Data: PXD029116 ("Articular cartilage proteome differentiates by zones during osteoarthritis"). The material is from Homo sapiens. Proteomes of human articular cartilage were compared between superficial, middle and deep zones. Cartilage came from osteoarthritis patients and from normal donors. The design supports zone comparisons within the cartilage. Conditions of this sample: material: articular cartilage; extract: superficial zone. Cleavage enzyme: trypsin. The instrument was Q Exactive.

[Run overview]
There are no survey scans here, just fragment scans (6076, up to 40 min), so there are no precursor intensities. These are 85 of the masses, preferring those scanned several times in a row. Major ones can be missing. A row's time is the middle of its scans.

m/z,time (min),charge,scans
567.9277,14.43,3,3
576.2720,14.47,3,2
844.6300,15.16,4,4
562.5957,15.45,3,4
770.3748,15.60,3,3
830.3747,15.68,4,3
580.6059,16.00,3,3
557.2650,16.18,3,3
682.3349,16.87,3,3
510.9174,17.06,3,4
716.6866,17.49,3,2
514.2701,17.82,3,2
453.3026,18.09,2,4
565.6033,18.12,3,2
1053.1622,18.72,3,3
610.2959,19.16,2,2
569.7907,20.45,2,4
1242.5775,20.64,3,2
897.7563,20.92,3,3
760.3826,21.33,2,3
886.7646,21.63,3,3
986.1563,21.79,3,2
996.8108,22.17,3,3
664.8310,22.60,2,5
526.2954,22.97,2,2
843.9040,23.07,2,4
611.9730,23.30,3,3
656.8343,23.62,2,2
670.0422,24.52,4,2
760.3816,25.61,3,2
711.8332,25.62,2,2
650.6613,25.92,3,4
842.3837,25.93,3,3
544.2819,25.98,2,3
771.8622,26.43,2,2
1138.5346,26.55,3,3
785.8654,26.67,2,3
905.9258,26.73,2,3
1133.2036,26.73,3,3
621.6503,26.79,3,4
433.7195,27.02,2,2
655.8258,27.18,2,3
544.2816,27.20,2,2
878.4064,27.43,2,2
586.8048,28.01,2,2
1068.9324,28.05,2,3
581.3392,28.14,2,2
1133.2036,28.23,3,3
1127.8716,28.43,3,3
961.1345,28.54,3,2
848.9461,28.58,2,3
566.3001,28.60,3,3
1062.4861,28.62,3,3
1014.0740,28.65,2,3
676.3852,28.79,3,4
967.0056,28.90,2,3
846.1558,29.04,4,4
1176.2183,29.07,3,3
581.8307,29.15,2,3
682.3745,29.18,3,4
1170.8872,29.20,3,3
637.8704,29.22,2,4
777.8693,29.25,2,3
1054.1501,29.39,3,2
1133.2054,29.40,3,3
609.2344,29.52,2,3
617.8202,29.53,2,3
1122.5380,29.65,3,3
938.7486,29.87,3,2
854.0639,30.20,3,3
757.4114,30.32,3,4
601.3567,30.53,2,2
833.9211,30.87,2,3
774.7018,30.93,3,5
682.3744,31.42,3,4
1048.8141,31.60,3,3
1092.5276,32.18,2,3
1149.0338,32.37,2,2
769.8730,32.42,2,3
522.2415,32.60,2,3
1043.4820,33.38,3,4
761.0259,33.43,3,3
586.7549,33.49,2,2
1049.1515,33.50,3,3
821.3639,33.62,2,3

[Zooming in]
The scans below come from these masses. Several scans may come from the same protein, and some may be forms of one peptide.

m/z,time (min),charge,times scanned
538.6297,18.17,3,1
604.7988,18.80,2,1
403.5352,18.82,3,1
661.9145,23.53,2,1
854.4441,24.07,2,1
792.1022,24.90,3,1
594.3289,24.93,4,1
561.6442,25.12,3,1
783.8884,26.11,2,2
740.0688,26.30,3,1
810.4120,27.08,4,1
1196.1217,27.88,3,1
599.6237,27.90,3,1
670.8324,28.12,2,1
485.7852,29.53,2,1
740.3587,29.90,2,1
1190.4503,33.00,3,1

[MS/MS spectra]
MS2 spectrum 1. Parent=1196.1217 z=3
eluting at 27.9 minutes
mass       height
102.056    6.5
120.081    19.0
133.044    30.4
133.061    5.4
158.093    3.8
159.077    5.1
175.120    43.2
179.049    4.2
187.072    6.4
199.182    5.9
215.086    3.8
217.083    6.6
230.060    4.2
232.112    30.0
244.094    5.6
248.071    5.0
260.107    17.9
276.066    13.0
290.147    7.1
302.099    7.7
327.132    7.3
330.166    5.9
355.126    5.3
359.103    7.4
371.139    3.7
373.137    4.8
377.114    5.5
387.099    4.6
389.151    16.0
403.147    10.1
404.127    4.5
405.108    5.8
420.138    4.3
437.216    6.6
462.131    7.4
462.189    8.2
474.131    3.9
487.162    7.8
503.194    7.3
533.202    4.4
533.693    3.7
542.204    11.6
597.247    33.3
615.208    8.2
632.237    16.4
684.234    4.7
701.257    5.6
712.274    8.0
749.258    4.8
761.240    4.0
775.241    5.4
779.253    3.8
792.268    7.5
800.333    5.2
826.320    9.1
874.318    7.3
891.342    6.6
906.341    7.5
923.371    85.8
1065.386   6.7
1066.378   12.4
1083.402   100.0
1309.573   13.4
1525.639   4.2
Rank 1: C[Carbamidomethyl]VENEC[Carbamidomethyl]VC[Carbamidomethyl]DEGFTGEDC[Carbamidomethyl]SELIC[Carbamidomethyl]PNDC[Carbamidomethyl]FDR
Conf.: 0.99
Peak assignments: y8 1083.402; y7 923.371; y1 175.120; y4 597.247; a1 133.044; a2 232.112; Imm-F 120.081; b2 260.107; b5 632.237; b3 389.151; y10 1309.573; internal-C[Carbamidomethyl]D 276.066; y8-17 1066.378; y8^2+ 542.204; internal-TGED 403.147; y6 826.320; y7^2+ 462.189; b5-17 615.208; y5 712.274; internal-C[Carbamidomethyl]PND 487.162; internal-DEG 302.099; y7-17 906.341; b6 792.268; internal-C[Carbamidomethyl]DEG 462.131; internal-C[Carbamidomethyl]SE-18 359.103; b7-17 874.318; b4 503.194; internal-PND 327.132; y2 290.147; y8-18 1065.386; y3 437.216; internal-SE 217.083; b7 891.342; Imm-E 102.056; internal-EG 187.072; internal-SEL 330.166; internal-C[Carbamidomethyl]DE 405.108; internal-EN 244.094; internal-C[Carbamidomethyl]SE 377.114; b6-17 775.241; internal-ENE-18 355.126; internal-TG 159.077; internal-C[Carbamidomethyl]S 248.071; internal-ENE 373.137; internal-PNDC[Carbamidomethyl]FD 749.258; internal-C[Carbamidomethyl]DE-18 387.099; internal-NEC[Carbamidomethyl] 404.127; y8-18^2+ 533.202; internal-C[Carbamidomethyl]VC[Carbamidomethyl] 420.138; y12 1525.639; internal-C[Carbamidomethyl]S-18 230.060; y1-17 158.093; y8-17^2+ 533.693; b3-18 371.139

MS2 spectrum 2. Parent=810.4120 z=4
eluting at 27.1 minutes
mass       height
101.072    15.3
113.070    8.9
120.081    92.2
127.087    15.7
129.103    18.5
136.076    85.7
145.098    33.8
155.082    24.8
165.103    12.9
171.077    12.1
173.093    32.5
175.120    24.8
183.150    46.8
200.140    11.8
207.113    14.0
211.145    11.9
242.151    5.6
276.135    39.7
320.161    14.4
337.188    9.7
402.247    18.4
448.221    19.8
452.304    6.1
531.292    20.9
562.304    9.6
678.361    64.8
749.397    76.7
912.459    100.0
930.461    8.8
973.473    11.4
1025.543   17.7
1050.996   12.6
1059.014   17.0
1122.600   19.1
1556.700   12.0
Rank 1: TAFQISMAKPRPNSAEESNGPIYAFENLR
Conf.: 0.90
Peak assignments: y7 912.459; Imm-F 120.081; Imm-Y 136.076; y6 749.397; y5 678.361; internal-PI-28 183.150; internal-FQ 276.135; a2 145.098; b2 173.093; b2-18 155.082; y1 175.120; y4 531.292; b4 448.221; y9 1122.600; y3 402.247; y8 1025.543; b20^2+ 1059.014; Imm-Q 101.072; b3 320.161; internal-PI 211.145; internal-AK 200.140; b18^2+ 973.473; internal-QI 242.151

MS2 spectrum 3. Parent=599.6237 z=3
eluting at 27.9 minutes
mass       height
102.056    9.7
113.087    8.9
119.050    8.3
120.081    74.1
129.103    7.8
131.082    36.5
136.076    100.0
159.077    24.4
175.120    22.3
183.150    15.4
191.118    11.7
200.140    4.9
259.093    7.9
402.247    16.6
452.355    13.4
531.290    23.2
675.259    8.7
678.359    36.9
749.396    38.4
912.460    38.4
Compared with scan 2, this peptide measures about 1441.77 Da lighter. Shared peaks include scan 2's y1, y3, y4, y5, y6 and y7.
Rank 1: SAEESNGPIYAFENLR
Conf.: 0.99
Peak assignments: Imm-Y 136.076; Imm-F 120.081; y6 749.396; y7 912.460; y5 678.359; a2 131.082; b2 159.077; y4 531.290; y1 175.120; y3 402.247; Imm-E 102.056; b7 675.259; internal-EE 259.093

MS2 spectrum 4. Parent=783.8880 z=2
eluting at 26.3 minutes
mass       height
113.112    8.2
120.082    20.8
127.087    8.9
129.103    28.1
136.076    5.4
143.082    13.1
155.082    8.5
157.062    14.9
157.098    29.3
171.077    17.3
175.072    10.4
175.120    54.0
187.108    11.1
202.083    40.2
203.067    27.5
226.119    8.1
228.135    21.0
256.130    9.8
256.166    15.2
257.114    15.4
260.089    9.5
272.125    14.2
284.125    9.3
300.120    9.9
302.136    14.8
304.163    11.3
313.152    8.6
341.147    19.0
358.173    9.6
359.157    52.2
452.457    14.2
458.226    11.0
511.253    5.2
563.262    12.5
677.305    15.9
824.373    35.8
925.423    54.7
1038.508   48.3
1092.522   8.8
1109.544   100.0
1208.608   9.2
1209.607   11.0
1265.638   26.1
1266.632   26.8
Rank 1: SN[Deamidated]VGVALTFNC[Carbamidomethyl]VER
Conf.: 0.95
Peak assignments: y9 1109.544; y7 925.423; y1 175.120; b4 359.157; y8 1038.508; y6 824.373; internal-VG 157.098; internal-VG-28 129.103; b2 203.067; y11 isotope 1266.632; y11 1265.638; internal-GVA 228.135; Imm-F 120.082; b4-18 341.147; y5 677.305; internal-VGV 256.166; b3 302.136; internal-N[Deamidated]VG 272.125; y4 563.262; y2 304.163; y10 isotope 1209.607; b5 458.226; a2 175.072; b3-18 284.125; y10 1208.608; y9-17 1092.522; b6-18 511.253

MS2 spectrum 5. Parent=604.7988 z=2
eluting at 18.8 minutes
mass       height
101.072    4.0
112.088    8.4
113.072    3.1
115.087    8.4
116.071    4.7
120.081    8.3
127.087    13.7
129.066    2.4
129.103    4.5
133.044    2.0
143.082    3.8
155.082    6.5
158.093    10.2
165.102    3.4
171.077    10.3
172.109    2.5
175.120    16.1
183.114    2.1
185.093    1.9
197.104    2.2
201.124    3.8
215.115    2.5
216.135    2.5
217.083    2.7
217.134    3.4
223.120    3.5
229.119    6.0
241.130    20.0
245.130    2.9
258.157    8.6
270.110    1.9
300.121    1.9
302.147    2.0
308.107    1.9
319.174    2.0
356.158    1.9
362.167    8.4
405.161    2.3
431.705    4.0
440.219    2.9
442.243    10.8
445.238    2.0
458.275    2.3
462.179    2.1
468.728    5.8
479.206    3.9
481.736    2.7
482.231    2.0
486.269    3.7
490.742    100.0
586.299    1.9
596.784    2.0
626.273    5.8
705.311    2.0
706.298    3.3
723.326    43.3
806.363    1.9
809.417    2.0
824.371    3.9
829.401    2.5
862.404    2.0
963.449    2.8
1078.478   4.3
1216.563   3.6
Rank 1: LDTRPFC[Carbamidomethyl]SGR
Conf.: 0.99
Peak assignments: y8^2+ 490.742; y6 723.326; y1 175.120; y1-17 158.093; internal-TR 258.157; y6^2+ 362.167; Imm-R-17 112.088; Imm-F 120.081; b2 229.119; y5 626.273; y9-17 1078.478; y7-17^2+ 431.705; y4 479.206; a2 201.124; b4 486.269; internal-PF-28 217.134; y6-17 706.298; internal-PF 245.130; y7^2+ 440.219; y8-17 963.449; y8-18^2+ 481.736; internal-DT 217.083; y2-17 215.115; internal-PFC[Carbamidomethyl] 405.161; a4 458.275; y4-17 462.179; y3-17 302.147; y3 319.174; y7-17 862.404; y8-17^2+ 482.231; Imm-C(cam) 133.044; y6-18 705.311; internal-FC[Carbamidomethyl] 308.107

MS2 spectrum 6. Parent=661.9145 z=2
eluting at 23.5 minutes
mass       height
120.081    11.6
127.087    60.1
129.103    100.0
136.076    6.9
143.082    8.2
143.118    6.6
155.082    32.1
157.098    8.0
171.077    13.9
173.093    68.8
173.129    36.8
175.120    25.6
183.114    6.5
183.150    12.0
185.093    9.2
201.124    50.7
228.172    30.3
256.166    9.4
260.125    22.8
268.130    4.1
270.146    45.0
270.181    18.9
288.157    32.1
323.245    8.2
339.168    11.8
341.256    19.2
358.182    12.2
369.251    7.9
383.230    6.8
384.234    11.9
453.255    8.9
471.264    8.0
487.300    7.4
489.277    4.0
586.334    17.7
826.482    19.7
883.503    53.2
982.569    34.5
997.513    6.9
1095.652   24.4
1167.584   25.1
Rank 1: VKIVGPLEVNVR
Conf.: 0.99
Peak assignments: y8 883.503; y9 982.569; b2 228.172; y1 175.120; y10 1095.652; y7 826.482; b3 341.256; internal-IVG 270.181; b3-18 323.245; y4 487.300

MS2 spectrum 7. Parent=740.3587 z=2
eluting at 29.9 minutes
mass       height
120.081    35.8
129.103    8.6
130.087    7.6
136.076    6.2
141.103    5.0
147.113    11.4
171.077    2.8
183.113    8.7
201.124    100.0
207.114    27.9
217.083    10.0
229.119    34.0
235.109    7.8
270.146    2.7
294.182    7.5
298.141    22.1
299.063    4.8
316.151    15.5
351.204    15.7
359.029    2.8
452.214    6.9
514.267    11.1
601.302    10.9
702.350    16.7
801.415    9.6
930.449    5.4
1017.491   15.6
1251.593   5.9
Rank 1: DLSFSEVTSYGFK
Conf.: 0.99
Peak assignments: a2 201.124; Imm-F 120.081; b2 229.119; internal-SF-28 207.114; b3-18 298.141; y6 702.350; y3 351.204; y9 1017.491; b3 316.151; y1 147.113; y4 514.267; y5 601.302; internal-SE 217.083; y7 801.415; y1-18 129.103; internal-SF 235.109; y1-17 130.087; y2 294.182; Imm-Y 136.076; y11 1251.593

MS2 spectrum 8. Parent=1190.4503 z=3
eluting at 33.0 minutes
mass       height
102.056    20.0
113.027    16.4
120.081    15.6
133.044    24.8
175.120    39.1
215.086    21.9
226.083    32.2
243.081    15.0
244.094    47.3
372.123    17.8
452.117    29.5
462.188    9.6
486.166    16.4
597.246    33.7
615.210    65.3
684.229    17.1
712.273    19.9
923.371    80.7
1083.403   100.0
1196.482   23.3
Rank 1: C[Pyro-carbamidomethyl]VENEC[Carbamidomethyl]VC[Carbamidomethyl]DEGFTGEDC[Carbamidomethyl]SELIC[Carbamidomethyl]PNDC[Carbamidomethyl]FDR
Conf.: 0.40
Peak assignments: y8 1083.403; y7 923.371; b5 615.210; internal-EN 244.094; y1 175.120; y4 597.246; internal-EN-18 226.083; Imm-C(cam) 133.044; y9 1196.482; a2 215.086; Imm-E 102.056; y5 712.273; b3 372.123; b4 486.166; Imm-F 120.081; b2 243.081; y7^2+ 462.188

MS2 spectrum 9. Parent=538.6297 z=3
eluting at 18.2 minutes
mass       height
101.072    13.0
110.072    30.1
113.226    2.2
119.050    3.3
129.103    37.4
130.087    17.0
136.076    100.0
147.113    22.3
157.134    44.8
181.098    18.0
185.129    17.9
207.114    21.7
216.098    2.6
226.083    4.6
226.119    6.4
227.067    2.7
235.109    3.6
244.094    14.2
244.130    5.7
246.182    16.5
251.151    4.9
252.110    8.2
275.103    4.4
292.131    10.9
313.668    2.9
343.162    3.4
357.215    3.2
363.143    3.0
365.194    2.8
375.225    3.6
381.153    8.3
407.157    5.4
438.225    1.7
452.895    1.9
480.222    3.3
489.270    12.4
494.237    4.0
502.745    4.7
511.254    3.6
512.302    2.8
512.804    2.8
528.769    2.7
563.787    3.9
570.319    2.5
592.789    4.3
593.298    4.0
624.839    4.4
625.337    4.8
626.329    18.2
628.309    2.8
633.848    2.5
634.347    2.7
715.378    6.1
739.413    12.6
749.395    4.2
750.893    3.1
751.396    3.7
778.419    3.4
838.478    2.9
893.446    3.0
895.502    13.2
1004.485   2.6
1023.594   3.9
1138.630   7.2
Rank 1: LAYQDKGVLHNEVK
Conf.: 0.99
Peak assignments: Imm-Y 136.076; a2 157.134; y1-18 129.103; Imm-H 110.072; y1 147.113; internal-AY-28 207.114; y5 626.329; b2 185.129; y1-17 130.087; y2 246.182; internal-QD 244.094; y8 895.502; Imm-Q 101.072; y6 739.413; y4 489.270; internal-YQ 292.131; internal-HNE 381.153; internal-HN 252.110; y10 1138.630; y12^2+ 715.378; internal-DK 244.130; internal-YQD 407.157; internal-LH 251.151; y11-17^2+ 625.337; y11-18^2+ 624.839; internal-LHNE 494.237; y9 1023.594; y13^2+ isotope 751.396; internal-AY 235.109; y3 375.225; internal-NEV 343.162; internal-HNEV 480.222; y3-18 357.215; y13^2+ 750.893; internal-HNE-18 363.143; y7 838.478; y5^2+ 313.668; y9^2+ isotope 512.804; y9^2+ 512.302; internal-LHN 365.194; y11^2+ isotope 634.347; internal-QD-28 216.098; y11^2+ 633.848

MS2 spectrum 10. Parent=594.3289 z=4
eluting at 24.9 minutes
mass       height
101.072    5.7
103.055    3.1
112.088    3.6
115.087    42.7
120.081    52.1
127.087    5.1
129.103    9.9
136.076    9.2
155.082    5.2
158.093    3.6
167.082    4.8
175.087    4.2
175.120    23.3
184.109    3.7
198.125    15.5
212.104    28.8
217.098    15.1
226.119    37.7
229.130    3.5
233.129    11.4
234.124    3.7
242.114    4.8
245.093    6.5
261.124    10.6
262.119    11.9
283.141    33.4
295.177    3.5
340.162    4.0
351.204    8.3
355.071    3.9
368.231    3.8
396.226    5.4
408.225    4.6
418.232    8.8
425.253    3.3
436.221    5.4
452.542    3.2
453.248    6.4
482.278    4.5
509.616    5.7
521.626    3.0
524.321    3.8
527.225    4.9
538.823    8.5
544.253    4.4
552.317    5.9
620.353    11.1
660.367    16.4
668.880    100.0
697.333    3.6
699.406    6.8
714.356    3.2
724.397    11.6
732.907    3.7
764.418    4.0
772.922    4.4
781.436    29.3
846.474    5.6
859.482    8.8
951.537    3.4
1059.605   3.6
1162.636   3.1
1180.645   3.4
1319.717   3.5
Rank 1: FNPNAIGVPQPYLNKLNYRR
Conf.: 0.99
Peak assignments: y10^2+ 668.880; Imm-F 120.081; internal-PQ 226.119; internal-PNA 283.141; y12^2+ 781.436; internal-NP 212.104; y1 175.120; y10-17^2+ 660.367; internal-PQ-28 198.125; b2 262.119; y11-17^2+ 724.397; internal-PY-28 233.129; y9^2+ 620.353; internal-PY 261.124; Imm-Y 136.076; y14^2+ 859.482; y8^2+ 538.823; b2-17 245.093; internal-PNAIG 453.248; internal-PNAIGV 552.317; Imm-Q 101.072; internal-PNAI 396.226; b5-17 527.225; y7^2+ 482.278; b5 544.253; y12-17^2+ 772.922; a2 234.124; internal-NP-28 184.109; y11^2+ 732.907; Imm-R-17 112.088; y8-17 1059.605; y1-17 158.093; b7-17 697.333; y10-17 1319.717; y16^2+ 951.537; y6^2+ 425.253; b7 714.356
Looks chimeric with: GPSVFPLAPSSK (2+, m/z 593.83): b2 155.082; b3 242.114; y4 418.232; y7 699.406; y8 846.474

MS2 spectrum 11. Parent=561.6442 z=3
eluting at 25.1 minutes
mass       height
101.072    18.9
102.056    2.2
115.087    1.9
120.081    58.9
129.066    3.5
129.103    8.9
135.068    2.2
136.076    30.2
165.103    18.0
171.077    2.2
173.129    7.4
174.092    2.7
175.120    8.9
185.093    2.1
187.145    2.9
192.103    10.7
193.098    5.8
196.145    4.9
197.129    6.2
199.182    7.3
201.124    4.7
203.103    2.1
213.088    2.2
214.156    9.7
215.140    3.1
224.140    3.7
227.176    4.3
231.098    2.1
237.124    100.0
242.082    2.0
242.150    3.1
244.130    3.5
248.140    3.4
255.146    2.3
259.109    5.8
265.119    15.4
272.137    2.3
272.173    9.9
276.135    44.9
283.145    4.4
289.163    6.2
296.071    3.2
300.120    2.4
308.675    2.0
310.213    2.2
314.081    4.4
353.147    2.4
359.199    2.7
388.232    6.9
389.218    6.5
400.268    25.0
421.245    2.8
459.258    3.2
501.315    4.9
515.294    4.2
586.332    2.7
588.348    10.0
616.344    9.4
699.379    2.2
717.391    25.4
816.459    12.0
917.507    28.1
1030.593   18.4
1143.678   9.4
Rank 1: TYFQIITVTTDKPR
Conf.: 0.99
Peak assignments: a2 237.124; Imm-F 120.081; internal-FQ 276.135; Imm-Y 136.076; y8 917.507; y6 717.391; y3 400.268; Imm-Q 101.072; y9 1030.593; b2 265.119; y7 816.459; y2 272.173; internal-QI-28 214.156; y10 1143.678; y5 616.344; y1 175.120; internal-TV-28 173.129; internal-II-28 199.182; internal-FQI 389.218; internal-IT-18 197.129; internal-TV 201.124; internal-II 227.176; y4 515.294; internal-DK 244.130; internal-FQ-28 248.140; y8^2+ 459.258; internal-QI 242.150; internal-IT 215.140; internal-IT-28 187.145; y6^2+ 359.199; y2-17 255.146; y6-18 699.379; internal-TT 203.103; internal-TT-18 185.093; y5^2+ 308.675

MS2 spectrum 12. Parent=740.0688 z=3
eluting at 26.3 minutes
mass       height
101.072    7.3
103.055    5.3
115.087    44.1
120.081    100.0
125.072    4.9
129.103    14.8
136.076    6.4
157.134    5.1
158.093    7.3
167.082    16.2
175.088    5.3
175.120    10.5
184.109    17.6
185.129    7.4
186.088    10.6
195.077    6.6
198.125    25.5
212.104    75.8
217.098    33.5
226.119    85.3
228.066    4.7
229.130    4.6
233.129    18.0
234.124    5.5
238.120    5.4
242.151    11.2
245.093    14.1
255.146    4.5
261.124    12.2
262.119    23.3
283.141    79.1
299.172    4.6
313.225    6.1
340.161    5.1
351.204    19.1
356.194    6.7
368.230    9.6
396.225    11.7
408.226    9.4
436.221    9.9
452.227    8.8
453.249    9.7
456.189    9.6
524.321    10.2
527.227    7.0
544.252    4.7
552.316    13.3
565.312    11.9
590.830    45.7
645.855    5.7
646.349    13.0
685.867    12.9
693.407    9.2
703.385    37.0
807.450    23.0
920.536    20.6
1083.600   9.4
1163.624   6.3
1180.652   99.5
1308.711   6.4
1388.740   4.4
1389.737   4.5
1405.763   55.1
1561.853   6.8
Relative to scan 10, the neutral mass is about 156.10 Da lighter. Recurring here: that scan's b2, b5 and y1. Moved by the same mass, divided by the ion's charge: scan 10's y10^2+ to 590.830 (y9^2+ here), y12^2+ to 703.385 (y11^2+ here).
Rank 1: FNPNAIGVPQPYLNKLNYR
Conf.: 0.99
Peak assignments: Imm-F 120.081; y9 1180.652; internal-PQ 226.119; internal-PNA 283.141; internal-NP 212.104; y11 1405.763; y9^2+ 590.830; y11^2+ 703.385; internal-PQ-28 198.125; b2 262.119; y6 807.450; y7 920.536; internal-PY-28 233.129; internal-NP-28 184.109; b2-17 245.093; internal-PNAIGV 552.316; y10-17^2+ 646.349; internal-PY 261.124; y4 565.312; internal-PNAI 396.225; internal-AIG 242.151; internal-NA 186.088; y1 175.120; internal-PNAIG 453.249; b4-17 456.189; y8 1083.600; y5 693.407; y3 452.227; internal-AI 185.129; y1-17 158.093; Imm-Q 101.072; b5-17 527.227; y13 1561.853; internal-NAIG 356.194; y10 1308.711; Imm-Y 136.076; y9-17 1163.624; a2 234.124; internal-AI-28 157.134; b5 544.252; internal-NAI 299.172; y11-17 isotope 1389.737; y11-17 1388.740

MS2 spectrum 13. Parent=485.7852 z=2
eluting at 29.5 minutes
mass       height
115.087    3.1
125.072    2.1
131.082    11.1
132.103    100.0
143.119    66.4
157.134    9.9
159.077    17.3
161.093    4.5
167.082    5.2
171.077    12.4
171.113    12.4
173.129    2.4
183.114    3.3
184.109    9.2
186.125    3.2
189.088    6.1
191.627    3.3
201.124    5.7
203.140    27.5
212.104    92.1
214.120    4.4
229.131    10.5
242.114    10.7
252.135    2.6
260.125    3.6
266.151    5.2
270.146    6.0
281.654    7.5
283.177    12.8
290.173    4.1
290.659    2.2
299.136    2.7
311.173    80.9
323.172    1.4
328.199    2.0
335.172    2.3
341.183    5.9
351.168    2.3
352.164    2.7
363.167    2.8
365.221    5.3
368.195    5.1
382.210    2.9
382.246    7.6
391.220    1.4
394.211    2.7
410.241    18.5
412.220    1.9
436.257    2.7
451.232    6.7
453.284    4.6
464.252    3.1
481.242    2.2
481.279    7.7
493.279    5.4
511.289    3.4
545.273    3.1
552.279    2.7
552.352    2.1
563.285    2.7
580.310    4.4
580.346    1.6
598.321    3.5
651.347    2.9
Rank 1: GLPNVVTSAI
Conf.: 0.99
Peak assignments: y1 132.103; internal-PNV 311.173; a2 143.119; y2 203.140; internal-PNVV 410.241; b2 171.113; internal-TSA-18 242.114; b5 481.279; a5 453.284; y3 290.173; internal-TSA 260.125; internal-PNVVTS 598.321; internal-PNVVT 511.289; b5-17 464.252; b4 382.210; a6 552.352; b6 580.346; y4 391.220

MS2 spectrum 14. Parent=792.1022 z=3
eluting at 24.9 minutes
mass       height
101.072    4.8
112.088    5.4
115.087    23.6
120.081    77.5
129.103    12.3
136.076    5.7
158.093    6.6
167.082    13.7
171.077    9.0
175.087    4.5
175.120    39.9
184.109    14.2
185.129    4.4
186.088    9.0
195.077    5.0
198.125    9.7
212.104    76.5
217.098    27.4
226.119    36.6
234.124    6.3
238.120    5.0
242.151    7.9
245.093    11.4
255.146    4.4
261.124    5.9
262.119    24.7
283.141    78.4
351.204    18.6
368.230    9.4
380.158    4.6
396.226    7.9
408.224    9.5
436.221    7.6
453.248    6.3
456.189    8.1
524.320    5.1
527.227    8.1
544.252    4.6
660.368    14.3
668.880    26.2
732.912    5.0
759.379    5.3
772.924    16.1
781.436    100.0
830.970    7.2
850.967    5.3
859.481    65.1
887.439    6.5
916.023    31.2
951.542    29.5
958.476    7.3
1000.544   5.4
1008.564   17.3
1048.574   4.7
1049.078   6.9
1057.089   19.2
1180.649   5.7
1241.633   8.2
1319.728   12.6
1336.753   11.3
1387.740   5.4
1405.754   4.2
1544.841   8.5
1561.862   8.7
Same neutral mass as scan 10, in a different charge state and at about the same time. Recurring here: that scan's b2, b5, y1, y10^2+, y11^2+, y12^2+, y14^2+ and y16^2+.
Rank 1: FNPNAIGVPQPYLNKLNYRR
Conf.: 0.99
Peak assignments: y12^2+ 781.436; internal-PNA 283.141; Imm-F 120.081; internal-NP 212.104; y14^2+ 859.481; y1 175.120; internal-PQ 226.119; y15^2+ 916.023; y16^2+ 951.542; y10^2+ 668.880; b2 262.119; y18^2+ 1057.089; y17^2+ 1008.564; y12-17^2+ 772.924; y10-17^2+ 660.368; internal-NP-28 184.109; y10-17 1319.728; b2-17 245.093; y10 1336.753; internal-PQ-28 198.125; internal-NA 186.088; y12 1561.862; y12-17 1544.841; b4-17 456.189; b5-17 527.227; internal-PNAI 396.226; internal-AIG 242.151; y13^2+ 830.970; y18-17^2+ isotope 1049.078; y1-17 158.093; a2 234.124; internal-PNAIG 453.248; internal-PY 261.124; Imm-Y 136.076; Imm-R-17 112.088; y14-17^2+ 850.967; y11^2+ 732.912; Imm-Q 101.072; y18-17^2+ 1048.574; b5 544.252; internal-AI 185.129

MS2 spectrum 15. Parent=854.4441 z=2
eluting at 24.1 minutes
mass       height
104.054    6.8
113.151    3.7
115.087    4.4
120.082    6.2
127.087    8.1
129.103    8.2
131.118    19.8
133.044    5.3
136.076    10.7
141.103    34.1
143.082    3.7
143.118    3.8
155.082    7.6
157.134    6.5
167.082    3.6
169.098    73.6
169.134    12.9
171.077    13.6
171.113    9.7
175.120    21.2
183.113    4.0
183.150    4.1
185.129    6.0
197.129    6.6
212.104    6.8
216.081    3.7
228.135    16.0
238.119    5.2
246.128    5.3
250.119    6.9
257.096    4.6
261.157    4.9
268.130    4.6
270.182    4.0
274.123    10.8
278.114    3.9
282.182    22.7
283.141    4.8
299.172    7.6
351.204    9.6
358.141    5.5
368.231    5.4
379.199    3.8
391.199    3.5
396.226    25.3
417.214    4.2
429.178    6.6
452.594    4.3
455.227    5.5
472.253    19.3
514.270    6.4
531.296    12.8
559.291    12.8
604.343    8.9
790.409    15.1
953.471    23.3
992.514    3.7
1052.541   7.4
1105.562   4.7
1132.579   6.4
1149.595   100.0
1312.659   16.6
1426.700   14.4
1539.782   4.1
Rank 1: PALNYPVYGETTQVR
Conf.: 0.99
Peak assignments: y10 1149.595; b2 169.098; a2 141.103; b4 396.226; y8 953.471; b3 282.182; y1 175.120; y11 1312.659; internal-LN 228.135; y7 790.409; y12 1426.700; internal-PV-28 169.134; a5 531.296; b5 559.291; Imm-Y 136.076; y5 604.343; internal-ALN 299.172; y9 1052.541; internal-NY-28 250.119; internal-PV 197.129; internal-AL-28 157.134; internal-AL 185.129; a4 368.231; internal-PVYG 417.214; y13 1539.782; internal-NY 278.114; b4-17 379.199; internal-LNY 391.199

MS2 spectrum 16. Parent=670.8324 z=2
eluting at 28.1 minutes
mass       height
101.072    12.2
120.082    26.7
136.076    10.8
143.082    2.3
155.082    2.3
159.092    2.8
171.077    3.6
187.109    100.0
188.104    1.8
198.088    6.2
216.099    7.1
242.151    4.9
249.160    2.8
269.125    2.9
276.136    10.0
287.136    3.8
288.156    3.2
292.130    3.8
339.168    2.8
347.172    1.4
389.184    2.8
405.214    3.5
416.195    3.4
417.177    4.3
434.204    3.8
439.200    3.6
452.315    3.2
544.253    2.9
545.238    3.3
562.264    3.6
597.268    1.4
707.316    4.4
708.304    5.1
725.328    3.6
Rank 1: QSAFQYLQSTPA
Conf.: 0.99
Peak assignments: y2 187.109; Imm-F 120.082; a1 101.072; Imm-Y 136.076; internal-FQ 276.136; b2 216.099; b2-18 198.088; b6-17 708.304; internal-LQ 242.151; b6-18 707.316; b4-17 417.177; b3 287.136; internal-QY 292.130; b4 434.204; b6 725.328; b5 562.264; internal-FQY 439.200; internal-QYL 405.214; b4-18 416.195; b5-17 545.238; y3 288.156; b5-18 544.253; b3-18 269.125; a2 188.104; internal-AFQ 347.172

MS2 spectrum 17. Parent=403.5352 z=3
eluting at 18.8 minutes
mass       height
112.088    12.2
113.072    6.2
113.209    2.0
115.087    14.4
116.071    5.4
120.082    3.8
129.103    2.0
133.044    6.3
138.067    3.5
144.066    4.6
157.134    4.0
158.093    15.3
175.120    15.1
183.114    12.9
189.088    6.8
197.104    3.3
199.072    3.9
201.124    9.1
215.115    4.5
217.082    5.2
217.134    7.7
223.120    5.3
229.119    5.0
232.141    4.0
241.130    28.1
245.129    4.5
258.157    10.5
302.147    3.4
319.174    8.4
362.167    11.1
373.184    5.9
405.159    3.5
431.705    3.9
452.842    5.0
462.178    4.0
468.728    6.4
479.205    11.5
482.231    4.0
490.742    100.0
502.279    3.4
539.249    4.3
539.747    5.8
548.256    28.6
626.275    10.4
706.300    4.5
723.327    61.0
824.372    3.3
The same neutral mass as scan 5, in a different charge state and at about the same time. Recurring here: scan 5's b2, y1, y3, y4, y5, y6, y6^2+ and y8^2+.
Rank 1: LDTRPFC[Carbamidomethyl]SGR
Conf.: 0.99
Peak assignments: y8^2+ 490.742; y6 723.327; y9^2+ 548.256; y1-17 158.093; y1 175.120; Imm-R-17 112.088; y4 479.205; y6^2+ 362.167; internal-TR 258.157; y5 626.275; a2 201.124; y3 319.174; internal-PF-28 217.134; internal-DT-28 189.088; Imm-C(cam) 133.044; internal-DTR 373.184; y9-17^2+ 539.747; internal-DT 217.082; b2 229.119; y2-17 215.115; internal-PF 245.129; y6-17 706.300; y9-18^2+ 539.249; y8-17^2+ 482.231; y4-17 462.178; y2 232.141; y7-17^2+ 431.705; internal-DT-18 199.072; Imm-F 120.082; internal-PFC[Carbamidomethyl] 405.159; y3-17 302.147; internal-TRPF 502.279

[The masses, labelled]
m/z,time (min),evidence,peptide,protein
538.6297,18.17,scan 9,LAYQDKGVLHNEVK,PRG4
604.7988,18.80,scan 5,LDTRPFC[Carbamidomethyl]SGR,TNC
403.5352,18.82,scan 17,LDTRPFC[Carbamidomethyl]SGR,TNC
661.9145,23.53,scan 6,VKIVGPLEVNVR,CILP
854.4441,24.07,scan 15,PALNYPVYGETTQVR,PRG4
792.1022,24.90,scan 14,FNPNAIGVPQPYLNKLNYRR,CILP
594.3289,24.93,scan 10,FNPNAIGVPQPYLNKLNYRR,CILP
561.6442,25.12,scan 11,TYFQIITVTTDKPR,ITIH6
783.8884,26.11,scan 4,SN[Deamidated]VGVALTFNC[Carbamidomethyl]VER,CILP
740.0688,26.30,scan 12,FNPNAIGVPQPYLNKLNYR,CILP
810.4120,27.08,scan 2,TAFQISMAKPRPNSAEESNGPIYAFENLR,CILP
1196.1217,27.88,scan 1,C[Carbamidomethyl]VENEC[Carbamidomethyl]VC[Carbamidomethyl]DEGFTGEDC[Carbamidomethyl]SELIC[Carbamidomethyl]PNDC[Carbamidomethyl]FDR,TNC
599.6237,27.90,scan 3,SAEESNGPIYAFENLR,CILP
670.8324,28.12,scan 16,QSAFQYLQSTPA,CILP
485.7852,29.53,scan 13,GLPNVVTSAI,PRG4
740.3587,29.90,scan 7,DLSFSEVTSYGFK,COL12A1
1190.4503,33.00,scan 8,C[Pyro-carbamidomethyl]VENEC[Carbamidomethyl]VC[Carbamidomethyl]DEGFTGEDC[Carbamidomethyl]SELIC[Carbamidomethyl]PNDC[Carbamidomethyl]FDR (only a guess),"TNC, if the peptide is right"

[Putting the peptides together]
- Scans 1, 5 and 17: 2 peptides of Tenascin (TNC, P24821). These scans cover residues 155-164 and 294-322 of its 2201 residues. Scan 8 may belong here too.
- Scans 2, 3, 4, 6, 10, 12, 14 and 16: 7 peptides of Cartilage intermediate layer protein 1 (CILP, O75339). These scans cover residues 842-861, 872-900, 958-969, 1109-1122 and 1127-1138 of its 1184 residues.
- Scans 9, 13 and 15: 3 peptides of Proteoglycan 4 (PRG4, Q92954). These scans cover residues 1286-1300, 1325-1338 and 1345-1354 of its 1404 residues.